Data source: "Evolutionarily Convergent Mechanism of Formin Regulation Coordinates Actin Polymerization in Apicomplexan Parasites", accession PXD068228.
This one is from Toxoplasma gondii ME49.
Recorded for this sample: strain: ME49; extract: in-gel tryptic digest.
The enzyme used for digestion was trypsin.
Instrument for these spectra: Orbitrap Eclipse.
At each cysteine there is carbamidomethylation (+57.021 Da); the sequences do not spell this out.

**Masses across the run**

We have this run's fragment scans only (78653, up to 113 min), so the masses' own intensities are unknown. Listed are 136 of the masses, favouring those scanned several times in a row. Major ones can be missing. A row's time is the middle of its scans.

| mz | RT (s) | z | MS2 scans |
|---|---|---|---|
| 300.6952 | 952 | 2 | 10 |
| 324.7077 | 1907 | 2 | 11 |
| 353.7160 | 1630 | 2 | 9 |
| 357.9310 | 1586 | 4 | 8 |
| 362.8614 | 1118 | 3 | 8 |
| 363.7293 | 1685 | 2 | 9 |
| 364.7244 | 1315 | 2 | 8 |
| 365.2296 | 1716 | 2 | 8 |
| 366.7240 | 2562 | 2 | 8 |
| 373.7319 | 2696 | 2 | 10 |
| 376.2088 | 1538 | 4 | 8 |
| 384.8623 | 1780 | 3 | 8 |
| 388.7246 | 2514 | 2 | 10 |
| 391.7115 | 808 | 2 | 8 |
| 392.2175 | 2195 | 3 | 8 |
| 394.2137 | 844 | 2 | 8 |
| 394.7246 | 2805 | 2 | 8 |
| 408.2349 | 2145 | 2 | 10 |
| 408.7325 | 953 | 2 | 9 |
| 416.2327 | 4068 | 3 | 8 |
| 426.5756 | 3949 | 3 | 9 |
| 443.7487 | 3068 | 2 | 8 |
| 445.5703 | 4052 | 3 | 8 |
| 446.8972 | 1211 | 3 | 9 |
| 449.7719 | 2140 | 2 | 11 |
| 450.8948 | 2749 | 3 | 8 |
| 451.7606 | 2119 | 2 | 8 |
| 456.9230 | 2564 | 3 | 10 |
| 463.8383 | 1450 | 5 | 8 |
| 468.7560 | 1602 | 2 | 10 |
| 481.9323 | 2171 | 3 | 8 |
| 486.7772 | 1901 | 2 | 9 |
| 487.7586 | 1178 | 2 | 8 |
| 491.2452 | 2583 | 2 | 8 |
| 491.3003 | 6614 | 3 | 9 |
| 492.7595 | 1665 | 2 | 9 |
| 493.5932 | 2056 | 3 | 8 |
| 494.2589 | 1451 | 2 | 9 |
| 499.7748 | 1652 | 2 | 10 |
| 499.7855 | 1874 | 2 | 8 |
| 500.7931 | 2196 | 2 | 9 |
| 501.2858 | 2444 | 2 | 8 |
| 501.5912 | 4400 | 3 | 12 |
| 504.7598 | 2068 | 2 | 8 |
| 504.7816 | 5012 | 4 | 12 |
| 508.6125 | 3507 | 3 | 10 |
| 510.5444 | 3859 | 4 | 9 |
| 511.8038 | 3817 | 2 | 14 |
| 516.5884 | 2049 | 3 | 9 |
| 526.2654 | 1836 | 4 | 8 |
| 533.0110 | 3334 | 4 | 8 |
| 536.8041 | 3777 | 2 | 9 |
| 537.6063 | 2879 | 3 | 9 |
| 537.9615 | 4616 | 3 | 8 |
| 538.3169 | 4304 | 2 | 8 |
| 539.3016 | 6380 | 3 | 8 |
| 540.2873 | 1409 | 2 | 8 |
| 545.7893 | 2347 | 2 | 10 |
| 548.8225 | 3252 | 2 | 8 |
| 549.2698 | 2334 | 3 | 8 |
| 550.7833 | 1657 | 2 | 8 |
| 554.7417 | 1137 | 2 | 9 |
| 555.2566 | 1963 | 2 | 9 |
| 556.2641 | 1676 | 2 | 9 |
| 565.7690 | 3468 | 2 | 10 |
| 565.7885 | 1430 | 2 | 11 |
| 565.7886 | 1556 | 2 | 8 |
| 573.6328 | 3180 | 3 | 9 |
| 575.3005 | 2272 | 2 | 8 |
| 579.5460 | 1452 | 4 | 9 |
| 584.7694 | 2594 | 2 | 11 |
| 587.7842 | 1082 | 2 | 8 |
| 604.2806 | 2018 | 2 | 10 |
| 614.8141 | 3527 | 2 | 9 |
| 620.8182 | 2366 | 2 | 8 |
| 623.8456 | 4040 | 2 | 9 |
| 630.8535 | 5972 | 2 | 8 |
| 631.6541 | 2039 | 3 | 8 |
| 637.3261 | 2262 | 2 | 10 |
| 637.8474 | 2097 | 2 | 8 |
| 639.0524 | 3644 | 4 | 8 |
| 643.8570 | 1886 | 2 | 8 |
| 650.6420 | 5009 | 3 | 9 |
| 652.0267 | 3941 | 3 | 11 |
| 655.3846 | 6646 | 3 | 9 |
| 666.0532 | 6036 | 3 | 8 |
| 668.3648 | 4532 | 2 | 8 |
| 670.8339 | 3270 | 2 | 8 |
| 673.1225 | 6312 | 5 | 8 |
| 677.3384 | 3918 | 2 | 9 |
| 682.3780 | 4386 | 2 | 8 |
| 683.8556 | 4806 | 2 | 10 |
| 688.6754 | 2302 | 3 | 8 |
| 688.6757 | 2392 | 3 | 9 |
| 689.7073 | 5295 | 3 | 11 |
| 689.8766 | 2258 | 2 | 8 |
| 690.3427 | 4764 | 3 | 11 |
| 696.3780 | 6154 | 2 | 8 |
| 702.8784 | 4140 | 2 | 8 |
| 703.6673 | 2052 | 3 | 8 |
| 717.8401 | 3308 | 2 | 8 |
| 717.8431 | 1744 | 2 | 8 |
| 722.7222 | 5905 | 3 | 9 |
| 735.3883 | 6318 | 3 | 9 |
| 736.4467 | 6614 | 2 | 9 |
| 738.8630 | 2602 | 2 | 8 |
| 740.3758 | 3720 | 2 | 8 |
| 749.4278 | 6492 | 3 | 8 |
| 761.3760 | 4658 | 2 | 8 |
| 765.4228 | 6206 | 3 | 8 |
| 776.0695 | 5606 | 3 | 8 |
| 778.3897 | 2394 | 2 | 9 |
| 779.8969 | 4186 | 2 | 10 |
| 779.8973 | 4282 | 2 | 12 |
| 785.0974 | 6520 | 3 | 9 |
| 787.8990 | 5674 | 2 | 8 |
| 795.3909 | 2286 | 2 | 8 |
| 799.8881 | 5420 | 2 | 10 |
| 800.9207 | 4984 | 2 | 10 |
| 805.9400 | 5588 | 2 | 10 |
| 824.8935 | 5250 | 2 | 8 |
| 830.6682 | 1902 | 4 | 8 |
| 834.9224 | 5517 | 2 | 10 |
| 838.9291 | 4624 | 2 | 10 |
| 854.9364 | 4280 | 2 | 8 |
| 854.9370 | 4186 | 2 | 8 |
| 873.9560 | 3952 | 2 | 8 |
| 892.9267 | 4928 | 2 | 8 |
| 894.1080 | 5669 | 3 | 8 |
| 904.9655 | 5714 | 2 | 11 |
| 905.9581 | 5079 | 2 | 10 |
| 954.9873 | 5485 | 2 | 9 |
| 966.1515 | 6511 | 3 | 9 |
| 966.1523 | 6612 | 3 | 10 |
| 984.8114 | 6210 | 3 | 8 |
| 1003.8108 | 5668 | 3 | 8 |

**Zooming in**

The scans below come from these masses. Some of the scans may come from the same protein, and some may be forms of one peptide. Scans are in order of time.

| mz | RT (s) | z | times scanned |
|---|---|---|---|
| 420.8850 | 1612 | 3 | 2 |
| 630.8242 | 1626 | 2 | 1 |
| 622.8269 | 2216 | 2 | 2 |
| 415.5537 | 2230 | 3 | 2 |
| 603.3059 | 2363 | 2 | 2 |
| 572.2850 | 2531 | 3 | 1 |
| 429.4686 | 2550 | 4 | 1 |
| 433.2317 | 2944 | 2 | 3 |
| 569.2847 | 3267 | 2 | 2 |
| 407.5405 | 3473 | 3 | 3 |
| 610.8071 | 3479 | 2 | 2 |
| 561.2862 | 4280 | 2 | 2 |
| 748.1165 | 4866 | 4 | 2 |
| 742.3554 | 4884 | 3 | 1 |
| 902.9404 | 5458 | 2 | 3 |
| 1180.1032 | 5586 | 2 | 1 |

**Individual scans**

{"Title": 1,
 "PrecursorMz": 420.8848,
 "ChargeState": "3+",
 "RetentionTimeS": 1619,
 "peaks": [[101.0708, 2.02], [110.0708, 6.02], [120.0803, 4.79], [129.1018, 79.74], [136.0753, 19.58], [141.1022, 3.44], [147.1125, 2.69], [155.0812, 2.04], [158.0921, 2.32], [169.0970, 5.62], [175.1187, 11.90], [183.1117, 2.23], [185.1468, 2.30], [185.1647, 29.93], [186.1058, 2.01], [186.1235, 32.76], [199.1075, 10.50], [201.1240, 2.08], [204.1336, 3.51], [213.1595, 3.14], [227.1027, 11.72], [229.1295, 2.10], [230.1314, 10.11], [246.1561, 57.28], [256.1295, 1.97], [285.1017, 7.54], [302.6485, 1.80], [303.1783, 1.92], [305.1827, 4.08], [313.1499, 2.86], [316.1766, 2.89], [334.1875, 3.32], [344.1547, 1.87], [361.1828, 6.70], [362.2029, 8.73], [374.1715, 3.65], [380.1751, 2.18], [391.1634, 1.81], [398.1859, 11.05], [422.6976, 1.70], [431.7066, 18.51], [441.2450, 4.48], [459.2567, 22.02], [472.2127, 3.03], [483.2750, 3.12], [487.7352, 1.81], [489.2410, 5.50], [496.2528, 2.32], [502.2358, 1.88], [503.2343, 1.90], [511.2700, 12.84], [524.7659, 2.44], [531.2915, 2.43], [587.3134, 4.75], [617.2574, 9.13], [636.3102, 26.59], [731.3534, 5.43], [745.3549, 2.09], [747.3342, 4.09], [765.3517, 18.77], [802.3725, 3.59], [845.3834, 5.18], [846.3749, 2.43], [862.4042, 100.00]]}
Hits: {"HM[+15.9949]LLYGAPGTGK": "99%"}
Fragment annotation: y1-H2O 129.10; y2-H2O 186.12; y5 459.26; imm(Y) 136.08; b4 511.27; b3 398.19; y5++ 230.13; y4 362.20; b2 285.10; imm(H) 110.07; b6 731.35; y7 587.31; y5-H2O 441.25; y3 305.18; y2 204.13; b3-CH4SO 334.19; a4 483.28; y1 147.11; b3-H2O 380.18

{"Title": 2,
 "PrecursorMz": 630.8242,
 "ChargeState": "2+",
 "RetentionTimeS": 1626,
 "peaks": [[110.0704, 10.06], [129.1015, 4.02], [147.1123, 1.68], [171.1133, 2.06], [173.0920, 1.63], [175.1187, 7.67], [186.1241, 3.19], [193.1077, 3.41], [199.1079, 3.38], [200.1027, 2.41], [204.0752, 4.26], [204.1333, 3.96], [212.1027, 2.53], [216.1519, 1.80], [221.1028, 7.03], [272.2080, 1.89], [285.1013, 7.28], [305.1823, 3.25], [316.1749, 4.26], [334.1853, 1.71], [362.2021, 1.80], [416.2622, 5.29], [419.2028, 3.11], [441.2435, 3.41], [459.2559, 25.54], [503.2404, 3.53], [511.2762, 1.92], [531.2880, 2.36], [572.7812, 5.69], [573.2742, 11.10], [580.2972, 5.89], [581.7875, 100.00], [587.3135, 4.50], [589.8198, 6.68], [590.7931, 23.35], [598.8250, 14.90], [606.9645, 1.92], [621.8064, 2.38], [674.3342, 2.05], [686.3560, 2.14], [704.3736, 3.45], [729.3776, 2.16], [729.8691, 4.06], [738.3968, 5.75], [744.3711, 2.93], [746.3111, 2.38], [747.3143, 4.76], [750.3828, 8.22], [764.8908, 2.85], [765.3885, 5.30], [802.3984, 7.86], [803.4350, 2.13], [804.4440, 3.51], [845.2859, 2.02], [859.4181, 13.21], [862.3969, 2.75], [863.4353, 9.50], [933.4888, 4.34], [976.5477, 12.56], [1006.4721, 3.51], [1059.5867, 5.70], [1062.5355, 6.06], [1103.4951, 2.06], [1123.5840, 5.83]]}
The same neutral mass as scan 1, in a different charge state and at about the same time. The peaks in common include scan 1's b2, b4, y1, y2, y3, y4, y5 and y7.
Hits: {"HM[+15.9949]LLYGAPGTGK": "99%"}
Fragment annotation: y5 459.26; precursor-CH4SO++ 598.83; y10 976.55; imm(H) 110.07; y8 750.38; b7 802.40; b2 285.10; b2-CH4SO 221.10; y11 1123.58; b7-CH4SO 738.40; y11-CH4SO 1059.59; y7 587.31; y1-H2O 129.10; y2 204.13; y5-H2O 441.24; y3 305.18; y2-H2O 186.12; precursor-H2O++ 621.81; b5 674.33; b4 511.28; y4 362.20; b3-CH4SO 334.19; y1 147.11

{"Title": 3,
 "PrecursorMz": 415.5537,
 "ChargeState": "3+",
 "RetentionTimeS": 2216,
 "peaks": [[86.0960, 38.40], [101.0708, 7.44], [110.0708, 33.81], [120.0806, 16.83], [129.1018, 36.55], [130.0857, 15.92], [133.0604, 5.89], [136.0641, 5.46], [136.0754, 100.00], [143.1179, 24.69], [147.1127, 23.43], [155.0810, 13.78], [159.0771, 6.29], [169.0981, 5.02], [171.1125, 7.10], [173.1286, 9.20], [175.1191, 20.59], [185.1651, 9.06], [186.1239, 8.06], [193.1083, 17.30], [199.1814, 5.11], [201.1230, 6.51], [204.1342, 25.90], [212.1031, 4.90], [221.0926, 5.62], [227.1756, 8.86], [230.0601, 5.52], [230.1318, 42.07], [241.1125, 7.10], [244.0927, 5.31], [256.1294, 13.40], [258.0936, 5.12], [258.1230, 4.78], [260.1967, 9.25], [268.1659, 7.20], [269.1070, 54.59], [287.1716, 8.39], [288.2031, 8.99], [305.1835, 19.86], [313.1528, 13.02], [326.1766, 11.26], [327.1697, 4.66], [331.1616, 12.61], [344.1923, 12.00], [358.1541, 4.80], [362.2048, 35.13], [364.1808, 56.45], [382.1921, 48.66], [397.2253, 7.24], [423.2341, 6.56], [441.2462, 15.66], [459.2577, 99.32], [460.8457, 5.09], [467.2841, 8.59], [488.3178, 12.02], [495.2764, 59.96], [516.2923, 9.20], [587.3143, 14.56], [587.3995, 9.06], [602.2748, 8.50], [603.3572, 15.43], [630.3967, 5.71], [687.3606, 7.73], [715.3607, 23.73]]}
Against scan 1, this peptide measures about 15.99 Da lighter. The peaks in common include scan 1's y1, y2, y3, y4, y5, y5++ and y7. Shifted by that mass: that scan's b2 to 269.11, b3 to 382.19, b4 to 495.28, b6 to 715.36.
Hits: {"HMLLYGAPGTGK": "99%"}
Fragment annotation: imm(Y) 136.08; y5 459.26; b4 495.28; b3-H2O 364.18; b2 269.11; b3 382.19; y5++ 230.13; imm(L/I) 86.10; y1-H2O 129.10; y4 362.20; imm(H) 110.07; y2 204.13; b6 715.36; y1 147.11; y3 305.18; y1-NH3 130.09; y5-H2O 441.25; y7 587.31; int. PG 155.08; int. PGT 256.13; int. PGTG 313.15; y4-H2O 344.19; int. LL 227.18; a4 467.28; y3-H2O 287.17; y2-H2O 186.12; a2 241.11; y9-H2O++ 423.23; int. GT 159.08; int. YG 221.09; int. LL-CO 199.18; int. AP 169.10; int. APGT 327.17

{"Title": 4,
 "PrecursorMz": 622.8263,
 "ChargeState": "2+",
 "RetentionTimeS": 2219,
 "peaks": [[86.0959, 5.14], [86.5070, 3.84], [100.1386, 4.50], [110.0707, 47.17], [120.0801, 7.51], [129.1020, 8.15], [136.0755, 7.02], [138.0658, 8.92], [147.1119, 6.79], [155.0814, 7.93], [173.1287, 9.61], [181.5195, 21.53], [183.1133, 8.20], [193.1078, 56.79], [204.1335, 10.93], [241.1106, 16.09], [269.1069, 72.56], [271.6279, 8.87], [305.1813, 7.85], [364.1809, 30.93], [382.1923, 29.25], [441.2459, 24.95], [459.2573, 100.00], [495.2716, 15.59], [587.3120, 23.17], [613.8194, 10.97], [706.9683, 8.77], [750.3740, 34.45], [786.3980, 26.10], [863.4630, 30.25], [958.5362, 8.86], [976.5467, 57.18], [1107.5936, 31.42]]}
The same neutral mass as scan 3, at another charge and at about the same time. The peaks in common include that scan's b2, b3, b4, y1, y2, y3, y5 and y7.
Hits: {"HMLLYGAPGTGK": "99%"}
Fragment annotation: y5 459.26; b2 269.11; y10 976.55; imm(H) 110.07; y8 750.37; y11 1107.59; b3-H2O 364.18; y9 863.46; b3 382.19; b7 786.40; y5-H2O 441.25; y7 587.31; a2 241.11; b4 495.27; precursor-H2O++ 613.82; y2 204.13; y10-H2O 958.54; y1-H2O 129.10; int. PG 155.08; y3 305.18; imm(Y) 136.08; y1 147.11; imm(L/I) 86.10

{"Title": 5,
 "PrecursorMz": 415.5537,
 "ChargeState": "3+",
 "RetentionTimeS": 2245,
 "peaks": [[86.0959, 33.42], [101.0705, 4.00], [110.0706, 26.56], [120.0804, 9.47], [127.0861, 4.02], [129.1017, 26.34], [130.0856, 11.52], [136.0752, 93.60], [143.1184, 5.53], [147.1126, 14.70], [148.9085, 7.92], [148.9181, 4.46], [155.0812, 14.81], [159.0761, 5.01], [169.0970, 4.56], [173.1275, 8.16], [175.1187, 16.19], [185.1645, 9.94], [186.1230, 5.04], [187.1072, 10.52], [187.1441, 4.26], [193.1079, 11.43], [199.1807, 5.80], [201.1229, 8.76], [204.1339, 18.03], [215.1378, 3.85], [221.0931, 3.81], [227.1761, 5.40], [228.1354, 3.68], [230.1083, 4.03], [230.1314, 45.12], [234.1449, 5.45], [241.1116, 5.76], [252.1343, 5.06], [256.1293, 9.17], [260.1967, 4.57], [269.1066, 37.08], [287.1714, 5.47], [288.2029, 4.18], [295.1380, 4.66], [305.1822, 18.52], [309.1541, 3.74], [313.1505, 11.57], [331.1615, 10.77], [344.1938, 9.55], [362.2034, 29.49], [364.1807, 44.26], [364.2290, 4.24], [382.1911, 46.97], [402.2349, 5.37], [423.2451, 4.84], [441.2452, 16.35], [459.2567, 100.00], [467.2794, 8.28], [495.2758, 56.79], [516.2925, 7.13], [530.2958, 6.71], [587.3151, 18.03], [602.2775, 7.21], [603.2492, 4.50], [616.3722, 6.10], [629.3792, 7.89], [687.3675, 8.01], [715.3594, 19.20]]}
The same precursor as scan 3 and at about the same time. The peaks in common include scan 3's b6, y1, y2, y3, y4, y5, y5++ and y7.
Hits: {"HMLLYGAPGTGK": "99%"}
Fragment annotation: y5 459.26; imm(Y) 136.08; b4 495.28; b3 382.19; y5++ 230.13; b3-H2O 364.18; b2 269.11; imm(L/I) 86.10; y4 362.20; imm(H) 110.07; y1-H2O 129.10; b6 715.36; y3 305.18; y2 204.13; y7 587.32; y5-H2O 441.25; int. PG 155.08; y1 147.11; int. PGTG 313.15; y1-NH3 130.09; y2-NH3 187.11; y4-H2O 344.19; int. PGT 256.13; a4 467.28; a6 687.37; y6 530.30; int. LL-CO 199.18; a2 241.11; y3-H2O 287.17; int. LL 227.18; y2-H2O 186.12; int. GT 159.08; int. AP 169.10; int. PG-CO 127.09; int. YG 221.09

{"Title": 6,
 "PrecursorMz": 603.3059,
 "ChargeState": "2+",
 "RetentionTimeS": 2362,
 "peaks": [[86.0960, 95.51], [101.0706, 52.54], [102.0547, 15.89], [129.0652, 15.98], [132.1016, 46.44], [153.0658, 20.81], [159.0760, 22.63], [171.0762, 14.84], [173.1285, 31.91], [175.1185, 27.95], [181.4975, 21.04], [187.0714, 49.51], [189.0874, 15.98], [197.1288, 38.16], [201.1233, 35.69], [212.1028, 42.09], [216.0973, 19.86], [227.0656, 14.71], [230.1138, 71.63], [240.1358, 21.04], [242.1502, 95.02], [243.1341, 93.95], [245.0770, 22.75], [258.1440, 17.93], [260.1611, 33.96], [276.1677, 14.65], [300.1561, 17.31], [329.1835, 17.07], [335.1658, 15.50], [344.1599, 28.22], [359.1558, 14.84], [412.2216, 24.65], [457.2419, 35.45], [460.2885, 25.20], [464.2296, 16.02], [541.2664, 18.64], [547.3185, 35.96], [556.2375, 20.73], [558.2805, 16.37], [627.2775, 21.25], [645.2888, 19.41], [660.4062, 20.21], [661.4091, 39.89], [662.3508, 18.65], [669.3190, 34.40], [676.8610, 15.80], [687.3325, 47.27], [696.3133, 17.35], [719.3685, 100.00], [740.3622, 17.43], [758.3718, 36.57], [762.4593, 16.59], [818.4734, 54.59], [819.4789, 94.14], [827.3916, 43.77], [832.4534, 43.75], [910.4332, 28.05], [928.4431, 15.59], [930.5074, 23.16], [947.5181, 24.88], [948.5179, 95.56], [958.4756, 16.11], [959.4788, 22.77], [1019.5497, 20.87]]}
Hits: {"LSGAQTEASTQI": "99%"}
Fragment annotation: imm(L/I) 86.10; y2-H2O 242.15; y2-NH3 243.13; imm(Q) 101.07; b7 687.33; y1 132.10; b9-H2O 827.39; b8 758.37; b2 201.12; b5 457.24; b7-H2O 669.32; y2 260.16; a2 173.13; int. SGAQ 344.16; b3-H2O 240.14; int. SGA 216.10; b6-NH3 541.27; b3 258.14; b8-H2O 740.36; b4 329.18; b6 558.28; imm(E) 102.05; b10-H2O 928.44; int. QTE 359.16

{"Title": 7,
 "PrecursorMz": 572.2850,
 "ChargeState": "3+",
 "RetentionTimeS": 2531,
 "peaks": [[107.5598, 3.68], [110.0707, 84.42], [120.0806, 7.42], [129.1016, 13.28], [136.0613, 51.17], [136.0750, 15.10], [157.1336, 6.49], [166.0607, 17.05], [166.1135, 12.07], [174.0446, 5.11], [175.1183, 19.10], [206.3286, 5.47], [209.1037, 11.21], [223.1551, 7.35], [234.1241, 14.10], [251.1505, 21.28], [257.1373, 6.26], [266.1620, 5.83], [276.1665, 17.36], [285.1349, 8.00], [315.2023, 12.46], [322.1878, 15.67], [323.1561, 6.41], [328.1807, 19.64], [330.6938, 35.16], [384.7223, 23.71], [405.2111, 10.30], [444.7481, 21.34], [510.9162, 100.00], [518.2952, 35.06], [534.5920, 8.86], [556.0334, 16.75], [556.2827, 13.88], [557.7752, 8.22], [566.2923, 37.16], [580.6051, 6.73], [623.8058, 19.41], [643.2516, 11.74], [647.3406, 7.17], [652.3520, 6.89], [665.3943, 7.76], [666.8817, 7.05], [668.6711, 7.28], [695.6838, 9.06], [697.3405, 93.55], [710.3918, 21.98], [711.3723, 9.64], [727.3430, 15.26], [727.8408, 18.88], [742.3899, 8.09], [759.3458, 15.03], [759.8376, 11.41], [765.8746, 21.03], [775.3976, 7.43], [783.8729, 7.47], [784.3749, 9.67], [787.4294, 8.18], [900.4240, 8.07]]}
Hits: {"LAHFDQDIDTVERR": "90%"}
Fragment annotation: y12+++ 510.92; y11++ 697.34; imm(H) 110.07; y9++ 566.29; y5++ 330.69; y7++ 444.75; y12++ 765.87; y10++ 623.81; y1 175.12; b3 322.19; y2++ 166.11; y13+++ 534.59; y9-NH3++ 557.78; imm(F) 120.08; a2 157.13

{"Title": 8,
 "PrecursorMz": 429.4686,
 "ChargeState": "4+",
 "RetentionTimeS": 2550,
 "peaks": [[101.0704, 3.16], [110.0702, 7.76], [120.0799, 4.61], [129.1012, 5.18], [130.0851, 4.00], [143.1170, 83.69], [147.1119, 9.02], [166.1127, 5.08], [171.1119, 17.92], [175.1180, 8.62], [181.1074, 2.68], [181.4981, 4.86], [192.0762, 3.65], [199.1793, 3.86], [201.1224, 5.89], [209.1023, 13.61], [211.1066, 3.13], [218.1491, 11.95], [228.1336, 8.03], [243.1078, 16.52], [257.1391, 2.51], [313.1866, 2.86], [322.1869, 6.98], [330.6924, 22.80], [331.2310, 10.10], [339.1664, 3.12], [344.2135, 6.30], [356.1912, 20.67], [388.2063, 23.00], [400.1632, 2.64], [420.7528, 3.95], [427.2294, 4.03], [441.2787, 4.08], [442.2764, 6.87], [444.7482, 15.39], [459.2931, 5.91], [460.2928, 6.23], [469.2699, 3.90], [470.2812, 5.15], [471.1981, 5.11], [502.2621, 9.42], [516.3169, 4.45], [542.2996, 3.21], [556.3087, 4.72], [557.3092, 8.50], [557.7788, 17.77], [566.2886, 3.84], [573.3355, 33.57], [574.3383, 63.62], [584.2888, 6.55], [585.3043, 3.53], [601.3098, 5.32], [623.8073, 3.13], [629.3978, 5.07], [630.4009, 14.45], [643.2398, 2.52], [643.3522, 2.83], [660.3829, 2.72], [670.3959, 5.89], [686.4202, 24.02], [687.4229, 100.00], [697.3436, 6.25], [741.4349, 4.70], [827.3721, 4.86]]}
Same neutral mass as scan 7, in a different charge state and at about the same time. Shared peaks include that scan's b3, y1, y2++, y5++, y7++, y9++, y10++ and y11++.
Hits: {"LAHFDQDIDTVERR": "99%"}
Fragment annotation: y6++ 388.21; y5++ 330.69; y9-NH3++ 557.78; y7++ 444.75; y8++ 502.26; y1 175.12; imm(H) 110.07; b3 322.19; b5 584.29; y11++ 697.34; int. AHFD 471.20; y2++ 166.11; b7 827.37; imm(F) 120.08; y9++ 566.29; y4-NH3 542.30; imm(Q) 101.07; y10++ 623.81; y5-NH3 643.35; y5 660.38; int. HFD 400.16

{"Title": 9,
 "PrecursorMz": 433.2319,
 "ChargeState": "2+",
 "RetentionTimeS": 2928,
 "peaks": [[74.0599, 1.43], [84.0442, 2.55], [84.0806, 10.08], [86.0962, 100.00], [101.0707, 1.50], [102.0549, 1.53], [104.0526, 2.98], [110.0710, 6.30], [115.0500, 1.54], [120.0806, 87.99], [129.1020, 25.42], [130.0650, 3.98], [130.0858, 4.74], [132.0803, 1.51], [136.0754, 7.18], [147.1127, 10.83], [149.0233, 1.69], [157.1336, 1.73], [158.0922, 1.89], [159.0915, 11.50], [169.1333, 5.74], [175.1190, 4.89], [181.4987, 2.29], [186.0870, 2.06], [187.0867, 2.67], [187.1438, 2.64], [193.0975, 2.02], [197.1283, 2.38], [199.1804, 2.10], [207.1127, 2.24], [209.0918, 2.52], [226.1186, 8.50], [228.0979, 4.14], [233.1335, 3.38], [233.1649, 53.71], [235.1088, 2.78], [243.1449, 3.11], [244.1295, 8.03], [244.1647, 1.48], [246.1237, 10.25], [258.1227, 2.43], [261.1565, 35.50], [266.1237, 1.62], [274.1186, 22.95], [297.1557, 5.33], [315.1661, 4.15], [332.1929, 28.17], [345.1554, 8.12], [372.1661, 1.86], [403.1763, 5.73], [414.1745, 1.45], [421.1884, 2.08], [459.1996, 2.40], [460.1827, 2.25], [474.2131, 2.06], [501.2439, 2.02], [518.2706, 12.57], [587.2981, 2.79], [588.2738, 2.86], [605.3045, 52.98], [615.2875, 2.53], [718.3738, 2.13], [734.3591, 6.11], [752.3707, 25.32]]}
Hits: {"LFSWANK": "99%"}
Fragment annotation: imm(L/I) 86.10; imm(F) 120.08; a2 233.16; b5 605.30; b2 261.16; y3 332.19; y1-H2O 129.10; y6 752.37; int. SW 274.12; y4 518.27; imm(W) 159.09; y1 147.11; int. SW-CO 246.12; imm(K-NH3) 84.08; int. SWA 345.16; y2-NH3 244.13; y6-H2O 734.36; int. FSW-H2O 403.18; y1-NH3 130.09; y3-NH3 315.17; b2-H2O 243.14; y5-NH3 588.27; b5-H2O 587.30; int. FS 235.11; int. WA 258.12; int. SWAN 459.20; int. FS-CO 207.11; int. FSW 421.19; int. AN 186.09; y4-NH3 501.24; int. AN-CO 158.09; int. WAN 372.17

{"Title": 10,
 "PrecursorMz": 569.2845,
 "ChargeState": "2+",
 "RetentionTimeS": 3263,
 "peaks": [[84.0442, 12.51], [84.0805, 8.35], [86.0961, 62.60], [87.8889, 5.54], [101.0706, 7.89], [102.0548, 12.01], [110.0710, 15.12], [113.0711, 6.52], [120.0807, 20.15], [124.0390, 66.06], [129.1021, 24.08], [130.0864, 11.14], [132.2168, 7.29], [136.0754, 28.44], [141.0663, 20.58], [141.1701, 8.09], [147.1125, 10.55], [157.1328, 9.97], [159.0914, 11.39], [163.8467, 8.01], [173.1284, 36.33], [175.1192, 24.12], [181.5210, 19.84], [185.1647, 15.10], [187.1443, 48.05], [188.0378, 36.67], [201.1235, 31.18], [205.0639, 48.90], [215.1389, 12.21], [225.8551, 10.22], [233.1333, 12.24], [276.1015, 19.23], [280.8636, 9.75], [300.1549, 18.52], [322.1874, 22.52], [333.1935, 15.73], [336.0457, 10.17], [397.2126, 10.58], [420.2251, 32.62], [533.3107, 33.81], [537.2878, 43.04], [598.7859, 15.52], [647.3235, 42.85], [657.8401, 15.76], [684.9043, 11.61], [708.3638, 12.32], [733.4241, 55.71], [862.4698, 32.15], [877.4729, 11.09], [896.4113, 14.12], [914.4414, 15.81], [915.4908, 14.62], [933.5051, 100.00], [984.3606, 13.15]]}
Hits: {"GM[+15.9949]AETVLSWK": "99%"}
Fragment annotation: y8 933.51; imm(L/I) 86.10; y6 733.42; b2 205.06; precursor-CH4SO++ 537.29; y4 533.31; y3 420.23; y7 862.47; y1-H2O 129.10; b2-CH4SO 141.07; b3 276.10; y2 333.19; y8-H2O 915.49; imm(E-H2O) 84.04; imm(E) 102.05; imm(W) 159.09; y1-NH3 130.09; y1 147.11; imm(K-NH3) 84.08

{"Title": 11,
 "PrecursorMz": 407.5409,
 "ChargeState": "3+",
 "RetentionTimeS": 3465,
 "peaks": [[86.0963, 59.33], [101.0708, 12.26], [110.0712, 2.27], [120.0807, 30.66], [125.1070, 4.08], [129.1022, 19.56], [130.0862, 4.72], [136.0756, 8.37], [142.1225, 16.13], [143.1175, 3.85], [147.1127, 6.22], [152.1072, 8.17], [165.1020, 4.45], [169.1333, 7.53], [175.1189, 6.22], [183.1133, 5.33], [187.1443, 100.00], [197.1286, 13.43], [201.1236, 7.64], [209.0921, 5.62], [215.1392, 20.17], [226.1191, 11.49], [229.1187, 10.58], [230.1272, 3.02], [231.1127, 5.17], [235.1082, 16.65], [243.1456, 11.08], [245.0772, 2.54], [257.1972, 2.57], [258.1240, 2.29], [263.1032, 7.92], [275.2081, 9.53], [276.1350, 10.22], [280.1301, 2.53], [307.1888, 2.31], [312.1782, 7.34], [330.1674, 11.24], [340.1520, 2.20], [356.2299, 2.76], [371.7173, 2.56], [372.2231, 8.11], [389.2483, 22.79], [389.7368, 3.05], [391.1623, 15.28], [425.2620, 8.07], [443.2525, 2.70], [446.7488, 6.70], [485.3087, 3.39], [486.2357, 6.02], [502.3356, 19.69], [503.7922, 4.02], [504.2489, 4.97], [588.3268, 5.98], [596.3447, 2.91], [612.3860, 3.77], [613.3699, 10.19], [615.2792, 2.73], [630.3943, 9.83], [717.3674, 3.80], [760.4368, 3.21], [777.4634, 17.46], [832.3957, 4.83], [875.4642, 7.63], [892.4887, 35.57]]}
Hits: {"QFLDEYIHR": "99%"}
Fragment annotation: imm(L/I) 86.10; imm(F) 120.08; a1 101.07; b2 276.14; imm(Y) 136.08; y3 425.26; y2 312.18; y1 175.12; b4-H2O 486.24; y4 588.33; b4 504.25; y6 832.40; y5 717.37; b5-H2O 615.28; b2-H2O 258.12; imm(H) 110.07
Further peaks fit a co-eluting peptide: LTLDFQINKK, charge 3, m/z 407.24; its peaks: y1 147.11; b2 215.14; y2 275.21; y3 389.25; b4 443.25; y4 502.34; y5 630.39; y6 777.46; y7 892.49

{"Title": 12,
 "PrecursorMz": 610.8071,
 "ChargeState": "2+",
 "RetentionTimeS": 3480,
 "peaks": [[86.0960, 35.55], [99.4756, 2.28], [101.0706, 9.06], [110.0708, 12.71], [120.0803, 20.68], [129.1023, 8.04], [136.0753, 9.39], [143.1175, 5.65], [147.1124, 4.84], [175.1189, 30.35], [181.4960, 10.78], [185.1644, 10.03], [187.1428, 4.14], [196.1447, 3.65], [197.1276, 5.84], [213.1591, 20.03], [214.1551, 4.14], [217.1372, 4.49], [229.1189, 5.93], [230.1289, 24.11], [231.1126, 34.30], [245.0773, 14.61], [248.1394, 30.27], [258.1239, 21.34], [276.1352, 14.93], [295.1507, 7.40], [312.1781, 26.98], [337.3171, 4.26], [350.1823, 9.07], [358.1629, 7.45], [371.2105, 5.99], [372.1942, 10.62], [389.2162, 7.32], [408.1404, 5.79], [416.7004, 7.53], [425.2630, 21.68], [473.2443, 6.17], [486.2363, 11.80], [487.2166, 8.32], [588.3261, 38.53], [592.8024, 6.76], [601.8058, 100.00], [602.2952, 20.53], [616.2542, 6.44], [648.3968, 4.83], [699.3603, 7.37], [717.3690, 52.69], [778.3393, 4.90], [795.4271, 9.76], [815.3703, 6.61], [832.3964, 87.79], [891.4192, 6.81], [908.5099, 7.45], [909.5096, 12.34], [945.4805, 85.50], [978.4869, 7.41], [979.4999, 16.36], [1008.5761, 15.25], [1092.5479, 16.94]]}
Same neutral mass as scan 11, at another charge and at about the same time. The peaks in common include scan 11's b2, y1, y2, y3, y4, y5 and y6.
Hits: {"QFLDEYIHR": "99%"}
Fragment annotation: precursor-H2O++ 601.81; y6 832.40; y7 945.48; y5 717.37; y4 588.33; imm(L/I) 86.10; y1 175.12; a2 248.14; y2 312.18; y3 425.26; b2-H2O 258.12; imm(F) 120.08; precursor-NH3++ 602.30; y8 1092.55; b2 276.14; int. DE 245.08; imm(H) 110.07; b4-H2O 486.24; b3-NH3 372.19; imm(Y) 136.08; y5-H2O++ 350.18; a1 101.07; b4-NH3 487.22; y6++ 416.70; int. LDE 358.16; y2-NH3 295.15; y5-H2O 699.36; b3 389.22; b7-H2O 891.42; y6-NH3 815.37; y7++ 473.24; b3-H2O 371.21; int. LD 229.12; int. DEY 408.14; b6-H2O 778.34

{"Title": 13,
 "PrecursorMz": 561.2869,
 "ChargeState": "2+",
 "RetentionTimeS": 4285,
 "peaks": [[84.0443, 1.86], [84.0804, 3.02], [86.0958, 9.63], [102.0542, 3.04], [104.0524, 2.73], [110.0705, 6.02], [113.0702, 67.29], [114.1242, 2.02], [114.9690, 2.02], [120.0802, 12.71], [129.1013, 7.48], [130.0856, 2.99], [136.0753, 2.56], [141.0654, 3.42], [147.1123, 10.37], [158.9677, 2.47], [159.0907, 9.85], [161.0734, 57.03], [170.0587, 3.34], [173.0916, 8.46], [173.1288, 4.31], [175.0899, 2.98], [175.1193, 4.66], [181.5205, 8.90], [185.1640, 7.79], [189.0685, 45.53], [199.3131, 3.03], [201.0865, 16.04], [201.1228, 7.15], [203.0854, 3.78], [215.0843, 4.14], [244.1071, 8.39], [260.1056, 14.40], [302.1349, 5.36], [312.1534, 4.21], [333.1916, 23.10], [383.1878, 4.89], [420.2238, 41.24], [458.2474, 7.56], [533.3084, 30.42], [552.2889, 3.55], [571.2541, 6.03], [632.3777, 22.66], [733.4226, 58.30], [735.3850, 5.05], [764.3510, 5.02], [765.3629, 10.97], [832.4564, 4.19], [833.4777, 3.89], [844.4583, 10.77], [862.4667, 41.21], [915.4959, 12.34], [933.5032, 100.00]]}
Compared with scan 10, the neutral mass is about 16.00 Da lighter. The peaks in common include that scan's y1, y2, y3, y4, y6, y7 and y8. Moved by the same mass: that scan's b2 to 189.07, b3 to 260.11.
Hits: {"GMAETVLSWK": "99%"}
Fragment annotation: y8 933.50; y6 733.42; a2 161.07; b2 189.07; y3 420.22; y7 862.47; y4 533.31; y2 333.19; y5 632.38; int. AE 201.09; b3 260.11; y8-H2O 915.50; y7-H2O 844.46; y1 147.11; imm(W) 159.09; imm(L/I) 86.10; int. AE-CO 173.09; y8-H2O++ 458.25; y1-H2O 129.10; int. TV 201.12; b6-H2O 571.25; int. AET 302.13; int. TV-CO 173.13; int. MA 203.09; imm(E) 102.05; imm(K-NH3) 84.08; y1-NH3 130.09; int. MA-CO 175.09; imm(M) 104.05; imm(E-H2O) 84.04

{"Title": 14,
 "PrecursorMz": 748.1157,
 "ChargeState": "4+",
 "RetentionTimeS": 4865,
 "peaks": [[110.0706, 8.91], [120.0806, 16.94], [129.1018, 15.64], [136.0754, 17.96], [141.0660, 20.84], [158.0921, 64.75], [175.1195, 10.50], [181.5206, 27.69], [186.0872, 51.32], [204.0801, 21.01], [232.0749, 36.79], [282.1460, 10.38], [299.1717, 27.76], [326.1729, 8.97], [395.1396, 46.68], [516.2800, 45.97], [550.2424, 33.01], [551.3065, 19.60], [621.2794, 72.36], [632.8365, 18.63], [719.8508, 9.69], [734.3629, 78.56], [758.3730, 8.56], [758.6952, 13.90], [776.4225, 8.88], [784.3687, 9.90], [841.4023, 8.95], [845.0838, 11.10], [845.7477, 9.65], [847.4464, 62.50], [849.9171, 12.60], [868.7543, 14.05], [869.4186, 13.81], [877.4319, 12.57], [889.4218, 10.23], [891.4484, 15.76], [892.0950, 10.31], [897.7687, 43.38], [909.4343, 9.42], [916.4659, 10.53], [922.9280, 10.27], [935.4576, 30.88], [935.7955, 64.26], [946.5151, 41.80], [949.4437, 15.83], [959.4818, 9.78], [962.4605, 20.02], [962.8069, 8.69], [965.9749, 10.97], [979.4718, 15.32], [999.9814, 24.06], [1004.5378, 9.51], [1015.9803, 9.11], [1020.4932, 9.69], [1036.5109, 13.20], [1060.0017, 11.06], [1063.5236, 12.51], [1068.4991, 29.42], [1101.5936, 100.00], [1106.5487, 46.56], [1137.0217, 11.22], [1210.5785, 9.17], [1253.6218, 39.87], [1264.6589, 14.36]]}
Hits: {"NALSAFLHHTGTENDKFCVILATNCR": "99%"}
Fragment annotation: y6 734.36; y5 621.28; a2 158.09; y24+++ isotope 935.80; y7 847.45; b2 186.09; y9 1106.55; y23+++ 897.77; y8 946.52; y10 1253.62; y4 550.24; y24+++ 935.46; y18++ 1068.50; b3 299.17; y17++ 999.98; imm(F) 120.08; y16++ 949.44; y22+++ 868.75; y19++ 1137.02; y21+++ 845.08; y18-NH3++ 1060.00; y1 175.12; b3-NH3 282.15; imm(H) 110.07

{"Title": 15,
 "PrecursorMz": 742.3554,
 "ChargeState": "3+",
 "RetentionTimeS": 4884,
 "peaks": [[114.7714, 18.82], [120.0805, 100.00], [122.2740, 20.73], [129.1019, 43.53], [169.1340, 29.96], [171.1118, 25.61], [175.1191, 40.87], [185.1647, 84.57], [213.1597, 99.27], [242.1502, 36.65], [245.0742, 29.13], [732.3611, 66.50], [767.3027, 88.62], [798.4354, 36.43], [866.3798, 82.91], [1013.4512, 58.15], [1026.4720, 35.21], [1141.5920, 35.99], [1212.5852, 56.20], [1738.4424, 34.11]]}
Hits: {"KIVVDENIDDAFVCEMAEK": "90%"}
Fragment annotation: imm(F) 120.08; y6 767.30; y7 866.38; y8 1013.45; y1-H2O 129.10; b7 798.44; b10 1141.59

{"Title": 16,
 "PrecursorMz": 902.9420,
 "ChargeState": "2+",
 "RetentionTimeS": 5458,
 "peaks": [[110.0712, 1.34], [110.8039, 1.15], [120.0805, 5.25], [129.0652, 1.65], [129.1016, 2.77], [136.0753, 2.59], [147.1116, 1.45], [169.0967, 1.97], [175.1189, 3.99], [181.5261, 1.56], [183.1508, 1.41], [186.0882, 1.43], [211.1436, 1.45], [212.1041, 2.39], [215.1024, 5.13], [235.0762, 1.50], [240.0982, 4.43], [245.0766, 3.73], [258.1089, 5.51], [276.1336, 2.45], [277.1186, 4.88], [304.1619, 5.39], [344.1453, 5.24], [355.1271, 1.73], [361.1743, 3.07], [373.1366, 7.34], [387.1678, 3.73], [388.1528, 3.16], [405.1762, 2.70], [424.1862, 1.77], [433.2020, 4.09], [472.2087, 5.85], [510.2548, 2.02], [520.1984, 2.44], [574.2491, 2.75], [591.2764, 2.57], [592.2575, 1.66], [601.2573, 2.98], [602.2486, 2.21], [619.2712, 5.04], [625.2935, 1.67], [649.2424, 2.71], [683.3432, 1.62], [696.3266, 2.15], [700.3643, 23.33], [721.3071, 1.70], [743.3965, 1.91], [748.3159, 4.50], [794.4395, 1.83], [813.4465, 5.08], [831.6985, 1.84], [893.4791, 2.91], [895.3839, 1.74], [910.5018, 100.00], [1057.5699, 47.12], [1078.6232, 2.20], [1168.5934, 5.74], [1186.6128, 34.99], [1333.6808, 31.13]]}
Hits: {"VDEQFEFPLPAVEER": "99%"}
Fragment annotation: y8 910.50; y9 1057.57; y10 1186.61; y11 1333.68; y6 700.36; int. DEQ 373.14; b4 472.21; y10-H2O 1168.59; int. EQ 258.11; y2 304.16; imm(F) 120.08; b3 344.15; b2 215.10; y7 813.45; b5 619.27; int. FE 277.12; b6 748.32; int. EQ-H2O 240.10; y3 433.20; y1 175.12; int. DE 245.08; int. EQF-H2O 387.17; b5-H2O 601.26; y8-NH3 893.48; int. EQF 405.18; a5 591.28; int. QF 276.13; b5-NH3 602.25; int. PA 169.10; int. FEF 424.19; b7 895.38; int. DEQ-H2O 355.13; y6-NH3 683.34; int. PL 211.14; int. PL-CO 183.15

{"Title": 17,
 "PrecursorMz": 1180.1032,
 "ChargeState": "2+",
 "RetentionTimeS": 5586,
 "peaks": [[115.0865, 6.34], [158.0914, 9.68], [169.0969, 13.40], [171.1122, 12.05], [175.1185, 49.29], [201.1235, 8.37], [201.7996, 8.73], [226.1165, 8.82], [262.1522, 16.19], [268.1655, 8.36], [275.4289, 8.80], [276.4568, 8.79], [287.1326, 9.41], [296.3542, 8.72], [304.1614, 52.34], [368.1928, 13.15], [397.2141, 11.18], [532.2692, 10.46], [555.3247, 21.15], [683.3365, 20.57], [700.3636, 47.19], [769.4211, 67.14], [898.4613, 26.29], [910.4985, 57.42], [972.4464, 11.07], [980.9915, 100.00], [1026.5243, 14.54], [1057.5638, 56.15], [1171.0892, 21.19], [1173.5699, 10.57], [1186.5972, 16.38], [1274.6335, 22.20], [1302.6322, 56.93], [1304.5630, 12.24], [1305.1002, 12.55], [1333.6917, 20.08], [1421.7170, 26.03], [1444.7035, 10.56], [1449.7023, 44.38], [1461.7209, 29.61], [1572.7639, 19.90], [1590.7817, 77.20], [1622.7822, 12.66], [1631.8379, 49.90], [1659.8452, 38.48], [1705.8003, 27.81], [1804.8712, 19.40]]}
Compared with scan 16, this peptide measures about 554.32 Da heavier. The peaks in common include that scan's y1, y2, y6, y8, y9, y10 and y11. Shifted by that mass: scan 16's b2 to 769.42 (b7 here), b3 to 898.46 (b8 here), b4 to 1026.52 (b9 here), b6 to 1302.63 (b11 here), b7 to 1449.70 (b12 here).
Hits: {"AVLDRVDEQFEFPLPAVEER": "99%"}
Fragment annotation: y16++ 980.99; y13 1590.78; b7 769.42; y8 910.50; b11 1302.63; y9 1057.56; y2 304.16; a14 1631.84; y1 175.12; y6 700.36; b12 1449.70; b14 1659.85; y12 1461.72; y14 1705.80; b8 898.46; a11 1274.63; precursor-H2O++ 1171.09; b5 555.32; y6-NH3 683.34; y11 1333.69; y13-H2O 1572.76; y15 1804.87; y10 1186.60; b9 1026.52; int. PA 169.10; b2 171.11; y12-NH3 1444.70; y4 532.27; y1-NH3 158.09; y2-NH3 287.13; int. PAV 268.17

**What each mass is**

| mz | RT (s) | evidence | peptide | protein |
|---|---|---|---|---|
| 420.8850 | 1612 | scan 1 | HM[+15.9949]LLYGAPGTGK | ATPase, AAA family protein (A0A125YNK2) |
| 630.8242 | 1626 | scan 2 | HM[+15.9949]LLYGAPGTGK | ATPase, AAA family protein (A0A125YNK2) |
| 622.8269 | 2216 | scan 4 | HMLLYGAPGTGK | ATPase, AAA family protein (A0A125YNK2) |
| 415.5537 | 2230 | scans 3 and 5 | HMLLYGAPGTGK | ATPase, AAA family protein (A0A125YNK2) |
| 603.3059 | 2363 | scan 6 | LSGAQTEASTQI | ATPase, AAA family protein (A0A125YNK2) |
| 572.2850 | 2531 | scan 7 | LAHFDQDIDTVERR | ATPase, AAA family protein (A0A125YNK2) |
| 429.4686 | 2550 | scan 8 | LAHFDQDIDTVERR | ATPase, AAA family protein (A0A125YNK2) |
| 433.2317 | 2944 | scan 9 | LFSWANK | ATPase, AAA family protein (A0A125YNK2) |
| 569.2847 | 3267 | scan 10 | GM[+15.9949]AETVLSWK | ATPase, AAA family protein (A0A125YNK2) |
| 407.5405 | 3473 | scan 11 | QFLDEYIHR | ATPase, AAA family protein (A0A125YNK2) |
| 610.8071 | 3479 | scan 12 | QFLDEYIHR | ATPase, AAA family protein (A0A125YNK2) |
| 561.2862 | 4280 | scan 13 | GMAETVLSWK | ATPase, AAA family protein (A0A125YNK2) |
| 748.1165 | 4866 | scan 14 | NALSAFLHHTGTENDKFCVILATNCR | ATPase, AAA family protein (A0A125YNK2) |
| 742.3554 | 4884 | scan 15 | KIVVDENIDDAFVCEMAEK | ATPase, AAA family protein (A0A125YNK2) |
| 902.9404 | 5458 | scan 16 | VDEQFEFPLPAVEER | ATPase, AAA family protein (A0A125YNK2) |
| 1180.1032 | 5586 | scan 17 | AVLDRVDEQFEFPLPAVEER | ATPase, AAA family protein (A0A125YNK2) |

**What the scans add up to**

- Scans 1, 2, 3, 4, 5, 6, 7, 8, 9, 10, 11, 12, 13, 14, 15, 16 and 17: 10 peptides of ATPase, AAA family protein (TGME49_234420, A0A125YNK2). These scans cover residues 342-353, 390-396, 428-453, 459-478, 484-492, 499-517, 548-571 and 577-588 of its 588 residues.